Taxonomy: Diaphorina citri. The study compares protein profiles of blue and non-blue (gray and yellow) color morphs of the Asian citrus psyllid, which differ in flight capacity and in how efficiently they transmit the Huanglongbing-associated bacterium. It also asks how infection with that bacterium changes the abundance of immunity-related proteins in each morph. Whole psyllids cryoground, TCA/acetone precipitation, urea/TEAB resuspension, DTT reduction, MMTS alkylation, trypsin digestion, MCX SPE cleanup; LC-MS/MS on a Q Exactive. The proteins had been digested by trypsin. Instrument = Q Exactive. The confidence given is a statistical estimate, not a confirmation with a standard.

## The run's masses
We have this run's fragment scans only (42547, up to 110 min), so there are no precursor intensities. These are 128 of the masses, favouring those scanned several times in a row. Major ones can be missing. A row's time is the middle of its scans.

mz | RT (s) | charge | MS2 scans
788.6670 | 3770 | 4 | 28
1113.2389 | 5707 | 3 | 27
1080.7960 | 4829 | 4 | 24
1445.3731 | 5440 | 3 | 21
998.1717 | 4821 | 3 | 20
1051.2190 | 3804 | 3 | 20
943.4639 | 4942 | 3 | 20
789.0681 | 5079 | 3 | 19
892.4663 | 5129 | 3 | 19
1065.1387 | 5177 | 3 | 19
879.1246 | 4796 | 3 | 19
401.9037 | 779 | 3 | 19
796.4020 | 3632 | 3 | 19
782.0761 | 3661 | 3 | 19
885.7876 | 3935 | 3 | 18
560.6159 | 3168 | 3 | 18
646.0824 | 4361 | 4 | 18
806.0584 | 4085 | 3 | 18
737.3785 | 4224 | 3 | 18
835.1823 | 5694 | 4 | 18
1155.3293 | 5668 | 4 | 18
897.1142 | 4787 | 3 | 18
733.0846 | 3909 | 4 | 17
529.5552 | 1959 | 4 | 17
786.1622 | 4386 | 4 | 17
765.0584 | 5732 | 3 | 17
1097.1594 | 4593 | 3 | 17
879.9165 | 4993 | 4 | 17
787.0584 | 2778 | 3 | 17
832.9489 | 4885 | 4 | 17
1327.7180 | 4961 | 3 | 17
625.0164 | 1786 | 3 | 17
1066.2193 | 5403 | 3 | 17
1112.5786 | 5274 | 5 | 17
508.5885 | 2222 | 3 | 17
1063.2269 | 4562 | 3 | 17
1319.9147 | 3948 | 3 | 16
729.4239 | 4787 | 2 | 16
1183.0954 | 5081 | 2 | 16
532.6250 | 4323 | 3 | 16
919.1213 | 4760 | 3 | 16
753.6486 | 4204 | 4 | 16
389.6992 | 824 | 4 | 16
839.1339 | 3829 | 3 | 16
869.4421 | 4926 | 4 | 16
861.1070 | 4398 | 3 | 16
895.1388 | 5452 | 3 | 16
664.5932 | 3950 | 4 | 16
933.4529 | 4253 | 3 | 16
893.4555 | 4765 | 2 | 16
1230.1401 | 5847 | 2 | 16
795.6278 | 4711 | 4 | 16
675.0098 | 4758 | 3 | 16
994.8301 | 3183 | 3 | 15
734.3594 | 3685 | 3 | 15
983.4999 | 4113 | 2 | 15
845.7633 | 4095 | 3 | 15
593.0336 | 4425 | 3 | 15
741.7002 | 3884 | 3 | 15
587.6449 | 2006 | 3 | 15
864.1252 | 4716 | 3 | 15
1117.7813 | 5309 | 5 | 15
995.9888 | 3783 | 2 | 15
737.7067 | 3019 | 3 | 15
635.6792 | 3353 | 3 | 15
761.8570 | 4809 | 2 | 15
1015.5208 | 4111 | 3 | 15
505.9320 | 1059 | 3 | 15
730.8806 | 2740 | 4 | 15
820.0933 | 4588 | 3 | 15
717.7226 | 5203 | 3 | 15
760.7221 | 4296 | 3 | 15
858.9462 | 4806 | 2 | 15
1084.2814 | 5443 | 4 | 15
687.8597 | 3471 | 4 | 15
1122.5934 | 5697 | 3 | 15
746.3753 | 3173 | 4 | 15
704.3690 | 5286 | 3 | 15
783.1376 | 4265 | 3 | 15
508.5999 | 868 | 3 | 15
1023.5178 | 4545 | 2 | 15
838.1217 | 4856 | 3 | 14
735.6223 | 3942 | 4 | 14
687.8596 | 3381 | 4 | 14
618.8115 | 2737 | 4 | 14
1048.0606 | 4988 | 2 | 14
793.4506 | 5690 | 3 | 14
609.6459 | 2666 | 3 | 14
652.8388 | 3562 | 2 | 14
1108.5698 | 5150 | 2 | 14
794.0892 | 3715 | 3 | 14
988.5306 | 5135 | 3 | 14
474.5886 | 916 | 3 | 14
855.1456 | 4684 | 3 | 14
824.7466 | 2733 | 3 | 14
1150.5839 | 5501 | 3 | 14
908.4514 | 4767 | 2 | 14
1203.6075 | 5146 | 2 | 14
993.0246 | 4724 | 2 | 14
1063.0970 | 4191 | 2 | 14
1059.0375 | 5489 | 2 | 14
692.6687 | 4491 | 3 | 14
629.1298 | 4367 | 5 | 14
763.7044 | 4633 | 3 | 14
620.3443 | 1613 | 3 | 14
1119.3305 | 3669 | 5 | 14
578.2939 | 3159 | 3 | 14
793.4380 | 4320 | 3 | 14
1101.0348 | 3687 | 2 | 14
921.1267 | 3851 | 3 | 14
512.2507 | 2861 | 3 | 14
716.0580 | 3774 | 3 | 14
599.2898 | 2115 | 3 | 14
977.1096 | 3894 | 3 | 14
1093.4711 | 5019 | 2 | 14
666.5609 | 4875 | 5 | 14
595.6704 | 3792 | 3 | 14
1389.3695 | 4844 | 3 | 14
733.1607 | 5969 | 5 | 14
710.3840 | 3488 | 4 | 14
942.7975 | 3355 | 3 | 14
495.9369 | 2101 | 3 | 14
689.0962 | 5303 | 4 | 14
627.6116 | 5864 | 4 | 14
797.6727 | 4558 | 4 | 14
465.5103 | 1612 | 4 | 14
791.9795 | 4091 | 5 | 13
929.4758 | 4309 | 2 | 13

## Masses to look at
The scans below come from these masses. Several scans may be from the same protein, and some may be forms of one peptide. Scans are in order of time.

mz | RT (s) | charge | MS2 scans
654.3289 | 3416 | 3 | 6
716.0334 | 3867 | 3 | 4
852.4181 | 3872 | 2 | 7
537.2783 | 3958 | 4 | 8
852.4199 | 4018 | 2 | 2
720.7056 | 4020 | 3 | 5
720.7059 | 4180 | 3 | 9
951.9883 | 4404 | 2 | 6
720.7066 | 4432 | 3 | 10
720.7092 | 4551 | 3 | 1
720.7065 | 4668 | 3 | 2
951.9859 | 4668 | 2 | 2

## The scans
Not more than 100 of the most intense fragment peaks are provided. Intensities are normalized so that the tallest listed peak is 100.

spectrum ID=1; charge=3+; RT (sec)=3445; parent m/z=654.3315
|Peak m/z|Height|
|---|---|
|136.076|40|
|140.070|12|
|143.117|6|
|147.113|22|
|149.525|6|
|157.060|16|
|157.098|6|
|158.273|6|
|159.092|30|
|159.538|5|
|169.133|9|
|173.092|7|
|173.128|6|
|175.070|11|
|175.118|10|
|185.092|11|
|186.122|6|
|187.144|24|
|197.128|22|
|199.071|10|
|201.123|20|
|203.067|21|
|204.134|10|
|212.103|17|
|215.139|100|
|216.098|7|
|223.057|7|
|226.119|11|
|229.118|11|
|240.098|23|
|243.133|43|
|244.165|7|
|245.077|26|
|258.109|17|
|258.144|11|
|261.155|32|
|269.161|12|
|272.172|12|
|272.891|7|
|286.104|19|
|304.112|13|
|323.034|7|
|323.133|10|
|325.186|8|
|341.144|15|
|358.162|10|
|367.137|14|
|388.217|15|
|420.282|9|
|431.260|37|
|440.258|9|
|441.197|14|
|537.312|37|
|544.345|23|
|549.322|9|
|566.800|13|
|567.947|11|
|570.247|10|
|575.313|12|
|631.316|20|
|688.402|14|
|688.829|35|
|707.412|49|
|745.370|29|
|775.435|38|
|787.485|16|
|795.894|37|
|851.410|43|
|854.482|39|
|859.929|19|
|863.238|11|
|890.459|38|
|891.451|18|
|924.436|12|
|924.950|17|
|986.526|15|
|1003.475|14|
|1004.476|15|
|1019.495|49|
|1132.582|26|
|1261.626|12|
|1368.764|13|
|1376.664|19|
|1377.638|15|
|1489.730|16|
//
Ions assigned: 147.113 y1 +K | 575.313 y4 +E[+14.0157]RE | 688.402 y5 +L | 775.435 y6 +S | 388.217 y6^2+ | 890.459 y7 +D | 1019.495 y8 +E | 1132.582 y9 +L | 566.800 y9^2+ | 1261.626 y10 +E | 631.316 y10^2+ | 1376.664 y11 +D | 688.829 y11^2+ | 1489.730 y12 +L | 745.370 y12^2+ | 795.894 y13^2+ +T | 859.929 y14^2+ +Q | 924.436 y15^2+ +E | 243.133 b2 +LE | 258.144 y2-H2O | 851.410 y14-NH3^2+ | 215.139 a2 | 358.162 internal LDE
Peptide: LEQTLDELEDSLE[+14.0157]REK
Conf.: 60%
Not ruled out: LEQTLDELEDSLER[+14.0157]EK (prob. 20%); LEQTLDELEDSLERE[+14.0157]K (prob. 5%)
Source protein: Myosin heavy chain, muscle-like (LOC103512418, A0A3Q0IZQ4)

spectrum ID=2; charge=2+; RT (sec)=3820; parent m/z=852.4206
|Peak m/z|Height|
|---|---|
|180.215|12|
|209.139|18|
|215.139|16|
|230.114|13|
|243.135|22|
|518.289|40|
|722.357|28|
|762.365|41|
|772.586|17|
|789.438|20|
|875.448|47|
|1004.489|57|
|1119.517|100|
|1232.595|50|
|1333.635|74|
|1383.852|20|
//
Ions assigned: 518.289 y4 | 762.365 y6 +ED | 875.448 y7 +L | 1004.489 y8 +E | 1119.517 y9 +D | 1232.595 y10 +L | 1333.635 y11 +T | 243.135 b2 +LE | 722.357 y12-H2O^2+ | 215.139 a2 | 230.114 internal QT
Peptide: LEQTLDELEDSLE[+14.0157]R
Conf.: 75%
Not ruled out: LEQTLDELE[+14.0157]DSLER (prob. 5%); something unlisted (prob. 20%)
Source protein: Myosin heavy chain, muscle-like (LOC103512418, A0A3Q0IZQ4), if the peptide is right

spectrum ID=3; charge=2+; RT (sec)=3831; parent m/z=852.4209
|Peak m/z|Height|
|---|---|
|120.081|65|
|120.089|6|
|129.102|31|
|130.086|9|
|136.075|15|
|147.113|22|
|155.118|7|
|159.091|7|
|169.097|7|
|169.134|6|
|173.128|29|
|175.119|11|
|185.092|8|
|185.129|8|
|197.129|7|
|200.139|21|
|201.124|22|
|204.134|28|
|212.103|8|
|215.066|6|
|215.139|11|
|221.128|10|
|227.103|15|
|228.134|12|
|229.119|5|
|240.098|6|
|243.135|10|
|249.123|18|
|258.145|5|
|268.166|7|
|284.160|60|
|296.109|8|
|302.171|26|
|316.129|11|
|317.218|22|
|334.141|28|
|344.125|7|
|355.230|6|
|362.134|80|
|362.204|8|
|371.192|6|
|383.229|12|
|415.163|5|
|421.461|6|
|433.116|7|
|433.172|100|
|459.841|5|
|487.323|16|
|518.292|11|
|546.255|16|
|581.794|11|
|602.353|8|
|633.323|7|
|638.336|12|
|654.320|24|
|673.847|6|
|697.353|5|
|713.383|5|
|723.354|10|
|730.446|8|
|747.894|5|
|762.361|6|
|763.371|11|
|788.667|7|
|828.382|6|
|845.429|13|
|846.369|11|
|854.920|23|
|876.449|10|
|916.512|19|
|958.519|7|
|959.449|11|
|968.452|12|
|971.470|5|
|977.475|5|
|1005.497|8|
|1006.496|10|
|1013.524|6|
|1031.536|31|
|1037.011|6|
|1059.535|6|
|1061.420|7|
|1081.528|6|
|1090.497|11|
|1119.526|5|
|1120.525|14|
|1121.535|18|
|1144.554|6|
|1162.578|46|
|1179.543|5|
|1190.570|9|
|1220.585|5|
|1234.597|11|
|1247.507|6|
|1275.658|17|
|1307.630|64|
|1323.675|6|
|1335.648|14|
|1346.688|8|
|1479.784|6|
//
Ions assigned: 175.119 y1 +R | 518.292 y4 +SLE[+14.0157] | 633.323 y5 +D | 762.361 y6 +E | 1119.526 y9 +DEL | 243.135 b2 +LE | 371.192 b3 +Q | 215.139 a2
Peptide: LEQTLDELEDSLE[+14.0157]R
Conf.: 35%
Not ruled out: something unlisted (prob. 65%)
Source protein: Myosin heavy chain, muscle-like (LOC103512418, A0A3Q0IZQ4), if the peptide is right

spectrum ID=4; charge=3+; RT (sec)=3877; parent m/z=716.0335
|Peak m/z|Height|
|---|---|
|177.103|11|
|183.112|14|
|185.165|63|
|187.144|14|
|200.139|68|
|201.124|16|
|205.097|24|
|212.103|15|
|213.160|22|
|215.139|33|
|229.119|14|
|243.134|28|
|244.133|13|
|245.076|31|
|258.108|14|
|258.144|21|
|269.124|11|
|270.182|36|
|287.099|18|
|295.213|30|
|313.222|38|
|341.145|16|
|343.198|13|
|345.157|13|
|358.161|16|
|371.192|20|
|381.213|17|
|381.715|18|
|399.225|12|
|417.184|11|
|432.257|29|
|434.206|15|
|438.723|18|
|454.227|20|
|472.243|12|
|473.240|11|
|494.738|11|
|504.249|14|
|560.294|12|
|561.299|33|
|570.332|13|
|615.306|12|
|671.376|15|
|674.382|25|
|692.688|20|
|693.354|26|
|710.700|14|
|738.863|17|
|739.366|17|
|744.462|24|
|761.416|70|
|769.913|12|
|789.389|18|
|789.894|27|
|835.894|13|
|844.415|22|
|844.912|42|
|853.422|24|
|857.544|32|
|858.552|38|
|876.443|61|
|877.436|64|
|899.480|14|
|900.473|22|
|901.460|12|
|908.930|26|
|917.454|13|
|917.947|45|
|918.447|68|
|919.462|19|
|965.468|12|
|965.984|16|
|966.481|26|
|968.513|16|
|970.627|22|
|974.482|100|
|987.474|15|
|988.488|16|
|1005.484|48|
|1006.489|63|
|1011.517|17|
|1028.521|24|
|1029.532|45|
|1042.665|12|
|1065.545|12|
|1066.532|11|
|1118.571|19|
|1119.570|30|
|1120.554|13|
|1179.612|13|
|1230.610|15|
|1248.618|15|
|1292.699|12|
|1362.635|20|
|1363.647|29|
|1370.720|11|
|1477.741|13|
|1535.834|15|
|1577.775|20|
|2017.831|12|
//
Ions assigned: 432.257 y3 +REK | 561.299 y4 +E | 674.382 y5 +L | 761.416 y6 +S | 381.213 y6^2+ | 876.443 y7 +D | 438.723 y7^2+ | 1005.484 y8 +E | 1118.571 y9 +L | 1362.635 y11 +DE | 917.454 y15^2+ | 200.139 b2 +AK | 313.222 b3 +L | 570.332 b5 +EQ | 671.376 b6 +T | 899.480 b8 +LD | 1028.521 b9 +E | 693.354 b12^2+ +LED | 258.144 y2-H2O | 987.474 y8-H2O | 494.738 y8-NH3^2+ | 615.306 y10-H2O^2+ | 844.415 y14-NH3^2+ | 908.930 y15-NH3^2+ | 965.468 y16-NH3^2+ | 1029.532 y17-NH3^2+ | 183.112 b2-NH3 | 295.213 b3-H2O | 1011.517 b9-NH3 | 343.198 internal QTL | 358.161 internal LDE | 371.192 internal LEQ | 472.243 internal LEQT | 844.912 y14-NH3^2+ 13C | 1363.647 y11 13C
Peptide: AKLEQTLDELEDSLEREK
Conf.: 99%
Not ruled out: none in contention
Source protein: Myosin heavy chain, muscle-like (LOC103512418, A0A3Q0IZQ4)

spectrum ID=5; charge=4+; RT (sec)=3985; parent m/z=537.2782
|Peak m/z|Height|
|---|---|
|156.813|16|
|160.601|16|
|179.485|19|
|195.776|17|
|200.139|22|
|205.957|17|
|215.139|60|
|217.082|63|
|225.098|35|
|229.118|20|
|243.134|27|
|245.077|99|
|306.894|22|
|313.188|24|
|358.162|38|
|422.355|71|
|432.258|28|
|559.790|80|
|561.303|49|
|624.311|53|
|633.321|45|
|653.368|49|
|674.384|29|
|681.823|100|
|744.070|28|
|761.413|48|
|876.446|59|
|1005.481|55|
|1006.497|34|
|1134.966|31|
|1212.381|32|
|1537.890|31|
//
Same neutral mass as scan 4, at another charge, but 2 min later. Shared peaks include that scan's b2, y3, y4, y5, y6, y7 and y8.
Ions assigned: 432.258 y3 +REK | 561.303 y4 +E | 674.384 y5 +L | 761.413 y6 +S | 876.446 y7 +D | 1005.481 y8 +E | 559.790 y9^2+ +L | 624.311 y10^2+ +E | 681.823 y11^2+ +D | 200.139 b2 +AK | 653.368 b6-H2O | 215.139 internal TL | 217.082 internal DE-CO | 229.118 internal LD | 243.134 internal LE | 245.077 internal DE | 358.162 internal LDE
Peptide: AKLEQTLDELEDSLEREK
Conf.: 99%
Not ruled out: none in contention
Source protein: Myosin heavy chain, muscle-like (LOC103512418, A0A3Q0IZQ4)

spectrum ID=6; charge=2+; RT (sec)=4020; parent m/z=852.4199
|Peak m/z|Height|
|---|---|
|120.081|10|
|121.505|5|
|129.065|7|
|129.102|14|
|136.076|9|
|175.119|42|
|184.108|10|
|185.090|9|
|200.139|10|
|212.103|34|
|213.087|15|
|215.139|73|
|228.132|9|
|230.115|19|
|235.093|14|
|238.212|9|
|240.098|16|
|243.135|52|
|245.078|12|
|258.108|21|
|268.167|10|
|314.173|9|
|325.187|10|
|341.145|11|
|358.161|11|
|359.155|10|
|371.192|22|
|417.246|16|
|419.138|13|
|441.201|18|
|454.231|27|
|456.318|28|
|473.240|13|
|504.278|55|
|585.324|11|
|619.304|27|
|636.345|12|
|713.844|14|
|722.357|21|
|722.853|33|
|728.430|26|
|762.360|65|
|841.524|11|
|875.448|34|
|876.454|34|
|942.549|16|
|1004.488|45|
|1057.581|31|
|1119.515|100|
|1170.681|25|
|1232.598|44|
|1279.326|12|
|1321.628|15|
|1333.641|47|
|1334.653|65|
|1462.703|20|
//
Ions assigned: 175.119 y1 +R | 417.246 y3 +LE | 504.278 y4 +S | 619.304 y5 +D | 762.360 y6 +E[+14.0157] | 875.448 y7 +L | 1004.488 y8 +E | 1119.515 y9 +D | 1232.598 y10 +L | 1333.641 y11 +T | 243.135 b2 +LE | 371.192 b3 +Q | 585.324 b5 +TL | 722.357 y12-H2O^2+ | 454.231 b4-H2O | 215.139 a2 | 212.103 internal QT-H2O | 230.115 internal QT | 240.098 internal EQ-H2O | 245.078 internal DE | 258.108 internal EQ | 341.145 internal EQT-H2O | 358.161 internal LDE | 359.155 internal EQT | 722.853 y12-H2O^2+ 13C | 876.454 y7 13C | 1334.653 y11 13C
Peptide: LEQTLDELE[+14.0157]DSLER
Conf.: 90%
Not ruled out: none in contention
Source protein: Myosin heavy chain, muscle-like (LOC103512418, A0A3Q0IZQ4)

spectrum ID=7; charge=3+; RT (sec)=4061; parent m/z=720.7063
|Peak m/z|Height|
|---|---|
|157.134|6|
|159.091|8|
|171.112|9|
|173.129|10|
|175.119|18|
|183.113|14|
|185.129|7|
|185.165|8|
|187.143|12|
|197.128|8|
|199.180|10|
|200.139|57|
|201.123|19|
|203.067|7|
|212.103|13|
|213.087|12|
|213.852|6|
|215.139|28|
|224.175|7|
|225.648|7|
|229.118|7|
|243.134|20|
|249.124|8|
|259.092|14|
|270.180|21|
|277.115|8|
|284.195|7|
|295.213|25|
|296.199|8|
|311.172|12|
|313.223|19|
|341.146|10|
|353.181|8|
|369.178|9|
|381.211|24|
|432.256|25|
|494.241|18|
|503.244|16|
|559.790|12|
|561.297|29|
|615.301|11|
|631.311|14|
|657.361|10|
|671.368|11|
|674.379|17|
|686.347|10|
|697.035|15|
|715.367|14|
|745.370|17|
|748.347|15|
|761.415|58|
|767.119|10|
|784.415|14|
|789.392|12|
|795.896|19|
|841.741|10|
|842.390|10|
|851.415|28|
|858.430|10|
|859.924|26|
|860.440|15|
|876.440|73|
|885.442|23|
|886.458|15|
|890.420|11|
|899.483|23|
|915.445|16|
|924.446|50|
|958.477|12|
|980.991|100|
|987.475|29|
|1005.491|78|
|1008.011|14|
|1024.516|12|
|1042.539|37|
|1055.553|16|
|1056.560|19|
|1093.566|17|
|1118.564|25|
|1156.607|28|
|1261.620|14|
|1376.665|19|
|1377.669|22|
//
Against scan 5, this peptide measures about 14.01 Da heavier. Shared peaks include scan 5's b2, y3, y4, y5, y6, y7, y8 and y9^2+. Shifted by that mass, divided by the ion's charge: scan 5's y10^2+ to 631.311.
Ions assigned: 432.256 y3 +REK | 561.297 y4 +E | 674.379 y5 +L | 761.415 y6 +S | 381.211 y6^2+ | 876.440 y7 +D | 1005.491 y8 +E | 503.244 y8^2+ | 1118.564 y9 +L | 559.790 y9^2+ | 1261.620 y10 +E[+14.0157] | 631.311 y10^2+ | 1376.665 y11 +D | 745.370 y12^2+ +L | 795.896 y13^2+ +T | 859.924 y14^2+ +Q | 924.446 y15^2+ +E | 980.991 y16^2+ +L | 200.139 b2 +AK | 313.223 b3 +L | 671.368 b6 +EQT | 899.483 b8 +LD | 1042.539 b9 +E[+14.0157] | 657.361 y5-NH3 | 858.430 y7-H2O | 987.475 y8-H2O | 494.241 y8-H2O^2+ | 851.415 y14-NH3^2+ | 915.445 y15-H2O^2+ | 183.113 b2-NH3 | 295.213 b3-H2O | 296.199 b3-NH3 | 173.129 internal SL-CO | 187.143 internal TL-CO | 197.128 internal TL-H2O | 201.123 internal SL | 203.067 internal DS | 215.139 internal TL | 229.118 internal LD | 243.134 internal LE | 259.092 internal DE[+14.0157] | 1377.669 y11 13C
Peptide: AKLEQTLDE[+14.0157]LEDSLEREK
Conf.: 90%
Not ruled out: none in contention
Source protein: Myosin heavy chain, muscle-like (LOC103512418, A0A3Q0IZQ4)

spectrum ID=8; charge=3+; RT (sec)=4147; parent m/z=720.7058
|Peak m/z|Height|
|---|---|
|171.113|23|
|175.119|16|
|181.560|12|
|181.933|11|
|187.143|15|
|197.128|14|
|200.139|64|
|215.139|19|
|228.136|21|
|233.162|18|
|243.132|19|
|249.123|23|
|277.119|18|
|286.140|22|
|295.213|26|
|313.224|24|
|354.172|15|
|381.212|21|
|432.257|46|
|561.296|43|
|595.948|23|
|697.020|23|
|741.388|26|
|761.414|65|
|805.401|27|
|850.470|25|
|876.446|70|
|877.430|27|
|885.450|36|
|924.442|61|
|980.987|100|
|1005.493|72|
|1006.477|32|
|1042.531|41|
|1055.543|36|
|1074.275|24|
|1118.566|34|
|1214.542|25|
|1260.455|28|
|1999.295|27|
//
Ions assigned: 432.257 y3 +REK | 561.296 y4 +E | 761.414 y6 +SL | 381.212 y6^2+ | 876.446 y7 +D | 1005.493 y8 +E | 1118.566 y9 +L | 924.442 y15^2+ | 980.987 y16^2+ +L | 200.139 b2 +AK | 313.224 b3 +L | 1042.531 b9 | 295.213 b3-H2O | 187.143 internal TL-CO | 197.128 internal TL-H2O | 215.139 internal TL | 243.132 internal EL
Peptide: AKLE[+14.0157]QTLDELEDSLEREK
Conf.: 15%
Not ruled out: AKLEQTLDE[+14.0157]LEDSLEREK (prob. 15%); AKLEQTLD[+14.0157]ELEDSLEREK (prob. 5%); something unlisted (prob. 65%)
Source protein: Myosin heavy chain, muscle-like (LOC103512418, A0A3Q0IZQ4), if the peptide is right

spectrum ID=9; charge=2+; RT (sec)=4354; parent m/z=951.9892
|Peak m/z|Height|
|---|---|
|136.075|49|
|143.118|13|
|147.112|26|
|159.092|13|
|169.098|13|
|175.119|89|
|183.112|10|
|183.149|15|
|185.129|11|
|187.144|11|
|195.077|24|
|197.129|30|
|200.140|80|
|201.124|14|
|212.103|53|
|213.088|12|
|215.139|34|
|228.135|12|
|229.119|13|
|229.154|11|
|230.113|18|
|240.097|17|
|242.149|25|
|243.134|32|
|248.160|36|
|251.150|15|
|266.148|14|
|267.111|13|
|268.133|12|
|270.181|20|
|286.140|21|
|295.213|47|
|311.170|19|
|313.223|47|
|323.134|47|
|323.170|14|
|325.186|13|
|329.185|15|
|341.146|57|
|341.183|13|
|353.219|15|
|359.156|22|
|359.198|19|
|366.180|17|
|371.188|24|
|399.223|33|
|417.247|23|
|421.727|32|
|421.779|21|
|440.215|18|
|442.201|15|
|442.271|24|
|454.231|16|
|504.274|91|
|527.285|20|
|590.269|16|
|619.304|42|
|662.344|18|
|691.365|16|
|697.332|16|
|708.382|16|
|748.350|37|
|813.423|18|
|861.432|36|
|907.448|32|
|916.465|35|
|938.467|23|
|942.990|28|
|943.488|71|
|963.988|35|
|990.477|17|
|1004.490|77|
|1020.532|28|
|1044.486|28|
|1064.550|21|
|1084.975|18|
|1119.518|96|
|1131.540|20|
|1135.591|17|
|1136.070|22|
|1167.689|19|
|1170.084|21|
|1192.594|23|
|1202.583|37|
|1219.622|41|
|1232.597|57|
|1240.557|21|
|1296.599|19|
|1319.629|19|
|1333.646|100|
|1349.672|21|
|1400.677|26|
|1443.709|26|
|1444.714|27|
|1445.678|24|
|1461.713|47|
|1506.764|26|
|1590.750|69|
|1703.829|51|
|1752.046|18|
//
Compared with scan 6, the neutral mass is about 199.14 Da heavier. Recurring here: that scan's y1, y3, y4, y5, y8, y9, y10 and y11. Moved by the same mass: scan 6's b2 to 442.271 (b4 here).
Ions assigned: 175.119 y1 +R | 417.247 y3 +LE | 504.274 y4 +S | 619.304 y5 +D | 748.350 y6 +E | 861.432 y7 +L | 1004.490 y8 +E[+14.0157] | 1119.518 y9 +D | 1232.597 y10 +L | 1333.646 y11 +T | 1461.713 y12 +Q | 1590.750 y13 +E | 1703.829 y14 +L | 916.465 y15^2+ +K | 200.140 b2 +AK | 313.223 b3 +L | 442.271 b4 +E | 1443.709 y12-H2O | 183.112 b2-NH3 | 295.213 b3-H2O | 942.990 p-H2O^2+ | 187.144 internal TL-CO | 197.129 internal TL-H2O | 201.124 internal SL | 212.103 internal QT-H2O | 215.139 internal TL | 229.119 internal LD | 230.113 internal QT | 243.134 internal LE | 341.146 internal EQT-H2O | 359.156 internal EQT | 1444.714 y12-H2O 13C
Peptide: AKLEQTLDE[+14.0157]LEDSLER
Conf.: 80%
Not ruled out: AKLEQTLD[+14.0157]ELEDSLER (prob. 10%)
Source protein: Myosin heavy chain, muscle-like (LOC103512418, A0A3Q0IZQ4)

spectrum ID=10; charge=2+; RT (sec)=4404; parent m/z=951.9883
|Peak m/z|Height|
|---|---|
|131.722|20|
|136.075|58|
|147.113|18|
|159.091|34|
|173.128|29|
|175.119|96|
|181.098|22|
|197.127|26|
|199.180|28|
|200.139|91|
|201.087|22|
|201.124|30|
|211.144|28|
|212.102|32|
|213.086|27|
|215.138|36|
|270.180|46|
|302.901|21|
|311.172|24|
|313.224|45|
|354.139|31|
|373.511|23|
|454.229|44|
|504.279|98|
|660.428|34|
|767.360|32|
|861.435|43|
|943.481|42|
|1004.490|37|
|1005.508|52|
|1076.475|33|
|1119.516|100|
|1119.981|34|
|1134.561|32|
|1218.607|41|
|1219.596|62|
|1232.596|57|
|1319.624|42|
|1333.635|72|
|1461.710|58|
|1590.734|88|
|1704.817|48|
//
Against scan 6, the neutral mass is about 199.14 Da heavier. The peaks in common include scan 6's y1, y4, y8, y9, y10 and y11.
Ions assigned: 175.119 y1 +R | 504.279 y4 +SLE | 861.435 y7 +LED | 1004.490 y8 +E[+14.0157] | 1119.516 y9 +D | 1232.596 y10 +L | 1333.635 y11 +T | 1461.710 y12 +Q | 1590.734 y13 +E | 200.139 b2 +AK | 313.224 b3 +L | 943.481 p-NH3^2+ | 173.128 internal SL-CO | 197.127 internal TL-H2O | 201.124 internal SL | 215.138 internal TL
Peptide: AKLEQTLDE[+14.0157]LEDSLER
Conf.: 85%
Not ruled out: something unlisted (prob. 15%)
Source protein: Myosin heavy chain, muscle-like (LOC103512418, A0A3Q0IZQ4)

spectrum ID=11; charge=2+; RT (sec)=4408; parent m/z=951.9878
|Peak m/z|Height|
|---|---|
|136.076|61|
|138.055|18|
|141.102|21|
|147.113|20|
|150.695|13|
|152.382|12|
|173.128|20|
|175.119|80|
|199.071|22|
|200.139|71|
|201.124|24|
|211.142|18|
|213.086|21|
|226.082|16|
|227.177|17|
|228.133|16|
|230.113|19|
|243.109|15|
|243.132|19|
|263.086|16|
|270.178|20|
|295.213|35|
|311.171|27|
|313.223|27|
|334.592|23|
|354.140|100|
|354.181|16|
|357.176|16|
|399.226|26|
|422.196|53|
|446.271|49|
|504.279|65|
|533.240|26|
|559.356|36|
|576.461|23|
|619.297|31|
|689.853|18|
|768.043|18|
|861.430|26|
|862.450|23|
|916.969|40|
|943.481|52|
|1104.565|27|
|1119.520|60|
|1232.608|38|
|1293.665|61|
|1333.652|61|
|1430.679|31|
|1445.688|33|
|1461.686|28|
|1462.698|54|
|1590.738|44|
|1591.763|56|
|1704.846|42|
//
Ions assigned: -
Peptide: none found

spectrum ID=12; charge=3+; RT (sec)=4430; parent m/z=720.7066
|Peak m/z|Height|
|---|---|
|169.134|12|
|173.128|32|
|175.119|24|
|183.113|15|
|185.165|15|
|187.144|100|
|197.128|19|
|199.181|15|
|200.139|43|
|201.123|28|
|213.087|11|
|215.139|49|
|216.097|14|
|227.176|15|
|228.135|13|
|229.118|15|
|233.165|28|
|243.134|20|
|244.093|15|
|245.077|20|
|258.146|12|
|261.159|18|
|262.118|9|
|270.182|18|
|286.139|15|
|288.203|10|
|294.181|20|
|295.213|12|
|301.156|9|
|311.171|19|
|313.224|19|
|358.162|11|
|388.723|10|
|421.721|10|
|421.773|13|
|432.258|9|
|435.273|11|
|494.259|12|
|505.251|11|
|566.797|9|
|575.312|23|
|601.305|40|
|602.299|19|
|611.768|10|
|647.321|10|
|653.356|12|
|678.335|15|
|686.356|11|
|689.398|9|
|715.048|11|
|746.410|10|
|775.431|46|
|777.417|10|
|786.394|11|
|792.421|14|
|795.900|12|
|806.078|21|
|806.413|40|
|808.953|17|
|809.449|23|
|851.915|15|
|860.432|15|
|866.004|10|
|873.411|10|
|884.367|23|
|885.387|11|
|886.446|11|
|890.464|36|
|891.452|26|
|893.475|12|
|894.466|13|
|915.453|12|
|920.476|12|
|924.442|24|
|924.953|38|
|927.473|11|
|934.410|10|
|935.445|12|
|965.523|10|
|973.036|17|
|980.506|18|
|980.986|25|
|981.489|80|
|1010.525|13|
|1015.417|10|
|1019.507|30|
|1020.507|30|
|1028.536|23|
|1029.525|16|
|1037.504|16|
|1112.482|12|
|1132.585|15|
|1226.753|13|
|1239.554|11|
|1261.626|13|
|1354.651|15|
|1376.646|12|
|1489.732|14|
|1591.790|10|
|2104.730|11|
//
The same precursor as scan 7, but 6 min later. A modification may sit on another residue here, which would move the fragments between the two sites. The peaks in common include scan 7's b2, b3, y3, y10, y11, y13^2+, y15^2+ and y16^2+.
Ions assigned: 432.258 y3 +REK | 575.312 y4 +E[+14.0157] | 775.431 y6 +SL | 890.464 y7 +D | 1019.507 y8 +E | 1132.585 y9 +L | 566.797 y9^2+ | 1261.626 y10 +E | 1376.646 y11 +D | 1489.732 y12 +L | 795.900 y13^2+ +T | 924.442 y15^2+ +EQ | 980.986 y16^2+ +L | 200.139 b2 +AK | 313.224 b3 +L | 1028.536 b9 | 258.146 y2-H2O | 915.453 y15-H2O^2+ | 183.113 b2-NH3 | 295.213 b3-H2O | 653.356 b6-H2O | 1010.525 b9-H2O | 358.162 internal LDE | 1020.507 y8 13C
Peptide: AKLEQTLDELEDSLE[+14.0157]REK
Conf.: 85%
Not ruled out: something unlisted (prob. 15%)
Source protein: Myosin heavy chain, muscle-like (LOC103512418, A0A3Q0IZQ4)

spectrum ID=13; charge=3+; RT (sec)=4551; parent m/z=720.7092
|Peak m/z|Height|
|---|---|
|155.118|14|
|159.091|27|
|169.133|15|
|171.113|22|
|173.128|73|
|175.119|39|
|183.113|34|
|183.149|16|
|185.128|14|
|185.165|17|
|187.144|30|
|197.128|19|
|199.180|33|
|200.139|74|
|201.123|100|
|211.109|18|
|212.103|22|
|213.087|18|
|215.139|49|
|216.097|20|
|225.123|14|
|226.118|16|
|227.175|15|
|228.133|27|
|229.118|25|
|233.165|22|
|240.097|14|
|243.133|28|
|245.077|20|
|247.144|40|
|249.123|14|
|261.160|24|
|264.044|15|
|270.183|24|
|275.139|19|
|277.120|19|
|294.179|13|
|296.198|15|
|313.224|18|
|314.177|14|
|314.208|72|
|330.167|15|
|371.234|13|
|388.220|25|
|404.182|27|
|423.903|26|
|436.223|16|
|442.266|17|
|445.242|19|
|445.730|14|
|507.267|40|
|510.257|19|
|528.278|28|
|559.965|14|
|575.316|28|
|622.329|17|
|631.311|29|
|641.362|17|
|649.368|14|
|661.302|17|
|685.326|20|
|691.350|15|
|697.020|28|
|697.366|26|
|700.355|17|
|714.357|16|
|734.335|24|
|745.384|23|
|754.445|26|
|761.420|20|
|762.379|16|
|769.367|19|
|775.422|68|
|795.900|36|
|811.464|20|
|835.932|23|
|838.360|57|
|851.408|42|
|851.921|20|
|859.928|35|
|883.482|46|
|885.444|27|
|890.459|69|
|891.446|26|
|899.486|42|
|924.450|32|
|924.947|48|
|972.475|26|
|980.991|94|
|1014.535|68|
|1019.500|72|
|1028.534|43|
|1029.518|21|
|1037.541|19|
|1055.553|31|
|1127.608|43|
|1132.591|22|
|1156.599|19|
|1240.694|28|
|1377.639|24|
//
Ions assigned: 575.316 y4 | 388.220 y6^2+ +SL | 890.459 y7 +D | 445.730 y7^2+ | 1019.500 y8 +E | 510.257 y8^2+ | 1132.591 y9 +L | 631.311 y10^2+ +E | 745.384 y12^2+ +LD | 795.900 y13^2+ +T | 859.928 y14^2+ +Q | 924.450 y15^2+ +E | 980.991 y16^2+ +L | 200.139 b2 +AK | 313.224 b3 +L | 442.266 b4 +E | 899.486 b8 | 1028.534 b9 +E | 851.408 y14-NH3^2+ | 972.475 y16-NH3^2+ | 183.113 b2-NH3 | 296.198 b3-NH3 | 330.167 internal TLD | 924.947 y15^2+ 13C
Peptide: AKLEQTLDELEDSLE[+14.0157]REK
Conf.: 35%
Not ruled out: AKLEQTLDELEDSLERE[+14.0157]K (prob. 35%); AKLEQTLDELEDSLER[+14.0157]EK (prob. 15%)
Source protein: Myosin heavy chain, muscle-like (LOC103512418, A0A3Q0IZQ4)

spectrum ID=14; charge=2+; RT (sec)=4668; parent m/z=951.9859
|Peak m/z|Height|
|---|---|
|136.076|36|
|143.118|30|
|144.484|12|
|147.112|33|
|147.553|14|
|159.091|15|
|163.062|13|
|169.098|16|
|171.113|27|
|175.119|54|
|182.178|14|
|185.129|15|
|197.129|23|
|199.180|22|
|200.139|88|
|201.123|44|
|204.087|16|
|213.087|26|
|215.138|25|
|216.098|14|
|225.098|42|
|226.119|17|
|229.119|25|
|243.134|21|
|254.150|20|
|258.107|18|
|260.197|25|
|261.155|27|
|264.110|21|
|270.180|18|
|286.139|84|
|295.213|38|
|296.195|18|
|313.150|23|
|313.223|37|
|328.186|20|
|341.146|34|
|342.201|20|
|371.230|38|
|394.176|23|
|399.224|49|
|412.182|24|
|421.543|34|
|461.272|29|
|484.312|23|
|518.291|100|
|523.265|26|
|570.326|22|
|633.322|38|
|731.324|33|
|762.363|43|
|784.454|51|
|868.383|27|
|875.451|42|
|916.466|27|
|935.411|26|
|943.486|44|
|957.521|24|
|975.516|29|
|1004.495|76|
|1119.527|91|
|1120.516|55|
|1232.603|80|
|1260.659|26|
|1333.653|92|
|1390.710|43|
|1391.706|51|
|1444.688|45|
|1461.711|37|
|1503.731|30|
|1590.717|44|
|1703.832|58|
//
Same precursor as scan 10, but 4 min later. A modification may sit on another residue here, which would move the fragments between the two sites. Recurring here: scan 10's b2, b3, y1, y8, y9, y10, y11 and y12.
Ions assigned: 175.119 y1 +R | 518.291 y4 +SLE[+14.0157] | 633.322 y5 +D | 762.363 y6 +E | 875.451 y7 +L | 1004.495 y8 +E | 1119.527 y9 +D | 1232.603 y10 +L | 1333.653 y11 +T | 1461.711 y12 +Q | 1703.832 y14 +LE | 916.466 y15^2+ +K | 200.139 b2 +AK | 313.223 b3 +L | 570.326 b5 +EQ | 784.454 b7 +TL | 1444.688 y12-NH3 | 295.213 b3-H2O | 296.195 b3-NH3 | 943.486 p-NH3^2+ | 197.129 internal TL-H2O | 201.123 internal SL | 215.138 internal TL | 229.119 internal LD | 243.134 internal LE | 258.107 internal EQ | 371.230 internal KLE
Peptide: AKLEQTLDELEDSLE[+14.0157]R
Conf.: 85%
Not ruled out: something unlisted (prob. 15%)
Source protein: Myosin heavy chain, muscle-like (LOC103512418, A0A3Q0IZQ4)

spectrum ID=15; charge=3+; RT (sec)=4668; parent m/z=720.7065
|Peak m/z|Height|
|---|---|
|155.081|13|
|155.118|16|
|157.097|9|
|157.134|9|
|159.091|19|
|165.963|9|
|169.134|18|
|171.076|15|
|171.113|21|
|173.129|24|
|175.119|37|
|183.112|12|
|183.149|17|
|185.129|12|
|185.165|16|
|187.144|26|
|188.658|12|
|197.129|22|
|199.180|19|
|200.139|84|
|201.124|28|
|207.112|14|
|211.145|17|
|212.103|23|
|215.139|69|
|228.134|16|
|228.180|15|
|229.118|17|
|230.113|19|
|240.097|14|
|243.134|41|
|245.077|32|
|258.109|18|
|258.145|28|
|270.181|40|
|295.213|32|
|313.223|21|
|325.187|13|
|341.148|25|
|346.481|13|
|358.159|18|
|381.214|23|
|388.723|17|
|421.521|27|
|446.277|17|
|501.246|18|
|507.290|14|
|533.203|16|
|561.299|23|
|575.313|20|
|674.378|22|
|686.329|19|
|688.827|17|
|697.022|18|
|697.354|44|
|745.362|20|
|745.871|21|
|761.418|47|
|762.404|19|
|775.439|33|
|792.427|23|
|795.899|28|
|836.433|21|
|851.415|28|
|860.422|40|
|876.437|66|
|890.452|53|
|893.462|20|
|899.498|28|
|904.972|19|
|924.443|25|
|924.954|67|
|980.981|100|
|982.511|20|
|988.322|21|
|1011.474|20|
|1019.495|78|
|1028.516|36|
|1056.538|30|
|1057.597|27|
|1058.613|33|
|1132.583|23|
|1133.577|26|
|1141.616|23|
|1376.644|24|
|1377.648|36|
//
Same precursor as scan 12, but 4 min later. A modification may sit on another residue here, which would move the fragments between the two sites. The peaks in common include scan 12's b3, b9, y8, y9, y11, y13^2+, y15^2+ and y16^2+.
Ions assigned: 561.299 y4 | 674.378 y5 +L | 761.418 y6 +S | 381.214 y6^2+ | 876.437 y7 +D | 1019.495 y8 +E[+14.0157] | 1132.583 y9 +L | 1376.644 y11 +DE | 688.827 y11^2+ | 745.362 y12^2+ +L | 795.899 y13^2+ +T | 924.443 y15^2+ +EQ | 980.981 y16^2+ +L | 697.022 y17^3+ +K | 200.139 b2 +AK | 313.223 b3 +L | 899.498 b8 | 1028.516 b9 +E | 1141.616 b10 +L | 258.145 y2-H2O | 501.246 y8-H2O^2+ | 851.415 y14-NH3^2+ | 183.112 b2-NH3 | 295.213 b3-H2O | 358.159 internal LDE | 697.354 y17^3+ 13C | 1133.577 y9 13C | 1377.648 y11 13C
Peptide: AKLEQTLDELE[+14.0157]DSLEREK
Conf.: 65%
Not ruled out: AKLEQTLDELED[+14.0157]SLEREK (prob. 25%); something unlisted (prob. 10%)
Source protein: Myosin heavy chain, muscle-like (LOC103512418, A0A3Q0IZQ4)

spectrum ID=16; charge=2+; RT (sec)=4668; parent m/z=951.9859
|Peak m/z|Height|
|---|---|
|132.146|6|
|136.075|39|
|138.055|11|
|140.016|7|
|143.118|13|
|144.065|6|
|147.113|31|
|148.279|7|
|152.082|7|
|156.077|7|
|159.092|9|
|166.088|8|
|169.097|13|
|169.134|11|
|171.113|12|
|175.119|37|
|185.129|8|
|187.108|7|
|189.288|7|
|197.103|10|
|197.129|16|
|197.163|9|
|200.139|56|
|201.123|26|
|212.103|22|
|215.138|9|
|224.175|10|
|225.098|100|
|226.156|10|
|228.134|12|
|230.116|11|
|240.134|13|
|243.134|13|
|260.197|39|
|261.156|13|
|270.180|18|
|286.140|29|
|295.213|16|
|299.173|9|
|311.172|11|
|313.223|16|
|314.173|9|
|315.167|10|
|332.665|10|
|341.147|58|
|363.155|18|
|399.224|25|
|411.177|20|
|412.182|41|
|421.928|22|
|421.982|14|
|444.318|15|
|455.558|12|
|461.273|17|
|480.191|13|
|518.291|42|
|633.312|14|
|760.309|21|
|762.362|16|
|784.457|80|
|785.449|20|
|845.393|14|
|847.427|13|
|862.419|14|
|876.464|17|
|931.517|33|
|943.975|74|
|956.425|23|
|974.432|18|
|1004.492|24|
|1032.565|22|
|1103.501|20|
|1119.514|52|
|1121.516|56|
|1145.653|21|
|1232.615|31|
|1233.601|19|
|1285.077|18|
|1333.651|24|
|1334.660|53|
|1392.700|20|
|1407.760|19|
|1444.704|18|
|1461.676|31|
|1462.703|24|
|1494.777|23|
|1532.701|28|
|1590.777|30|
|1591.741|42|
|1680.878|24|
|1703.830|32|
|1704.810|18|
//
The same precursor as scan 14 and at about the same time. Recurring here: that scan's y4, y5, y6, y8, y9, y10, y11 and y14.
Ions assigned: 175.119 y1 +R | 518.291 y4 +SLE[+14.0157] | 633.312 y5 +D | 762.362 y6 +E | 1004.492 y8 +EL | 1119.514 y9 +D | 1232.615 y10 +L | 1333.651 y11 +T | 1703.830 y14 +LEQ | 200.139 b2 +AK | 313.223 b3 +L | 784.457 b7 | 295.213 b3-H2O
Peptide: AKLEQTLDELEDSLE[+14.0157]R
Conf.: 85%
Not ruled out: something unlisted (prob. 15%)
Source protein: Myosin heavy chain, muscle-like (LOC103512418, A0A3Q0IZQ4)

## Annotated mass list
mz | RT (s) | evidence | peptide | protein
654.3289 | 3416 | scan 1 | LEQTLDELEDSLE[+14.0157]REK (site uncertain) | Myosin heavy chain, muscle-like (A0A3Q0IZQ4)
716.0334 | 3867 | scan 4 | AKLEQTLDELEDSLEREK | Myosin heavy chain, muscle-like (A0A3Q0IZQ4)
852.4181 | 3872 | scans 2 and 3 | LEQTLDELEDSLE[+14.0157]R (uncertain) | Myosin heavy chain, muscle-like (A0A3Q0IZQ4), if the peptide is right
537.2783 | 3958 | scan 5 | AKLEQTLDELEDSLEREK | Myosin heavy chain, muscle-like (A0A3Q0IZQ4)
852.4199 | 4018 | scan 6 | LEQTLDELE[+14.0157]DSLER | Myosin heavy chain, muscle-like (A0A3Q0IZQ4)
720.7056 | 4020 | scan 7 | AKLEQTLDE[+14.0157]LEDSLEREK | Myosin heavy chain, muscle-like (A0A3Q0IZQ4)
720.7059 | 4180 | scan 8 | AKLE[+14.0157]QTLDELEDSLEREK (only a guess) | Myosin heavy chain, muscle-like (A0A3Q0IZQ4), if the peptide is right
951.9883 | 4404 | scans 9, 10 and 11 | AKLEQTLDE[+14.0157]LEDSLER | Myosin heavy chain, muscle-like (A0A3Q0IZQ4)
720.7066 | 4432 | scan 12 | AKLEQTLDELEDSLE[+14.0157]REK | Myosin heavy chain, muscle-like (A0A3Q0IZQ4)
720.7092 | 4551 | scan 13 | AKLEQTLDELEDSLE[+14.0157]REK (site uncertain) | Myosin heavy chain, muscle-like (A0A3Q0IZQ4)
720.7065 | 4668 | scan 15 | AKLEQTLDELE[+14.0157]DSLEREK (site uncertain) | Myosin heavy chain, muscle-like (A0A3Q0IZQ4)
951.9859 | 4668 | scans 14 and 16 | AKLEQTLDELEDSLE[+14.0157]R | Myosin heavy chain, muscle-like (A0A3Q0IZQ4)

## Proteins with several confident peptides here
- Scans 1, 4, 5, 6, 7, 9, 10, 12, 13, 14, 15 and 16: 4 peptides of Myosin heavy chain, muscle-like (LOC103512418, A0A3Q0IZQ4). These scans cover residues 328-345 of its 1228 residues. Scans 2, 3 and 8 may belong here too.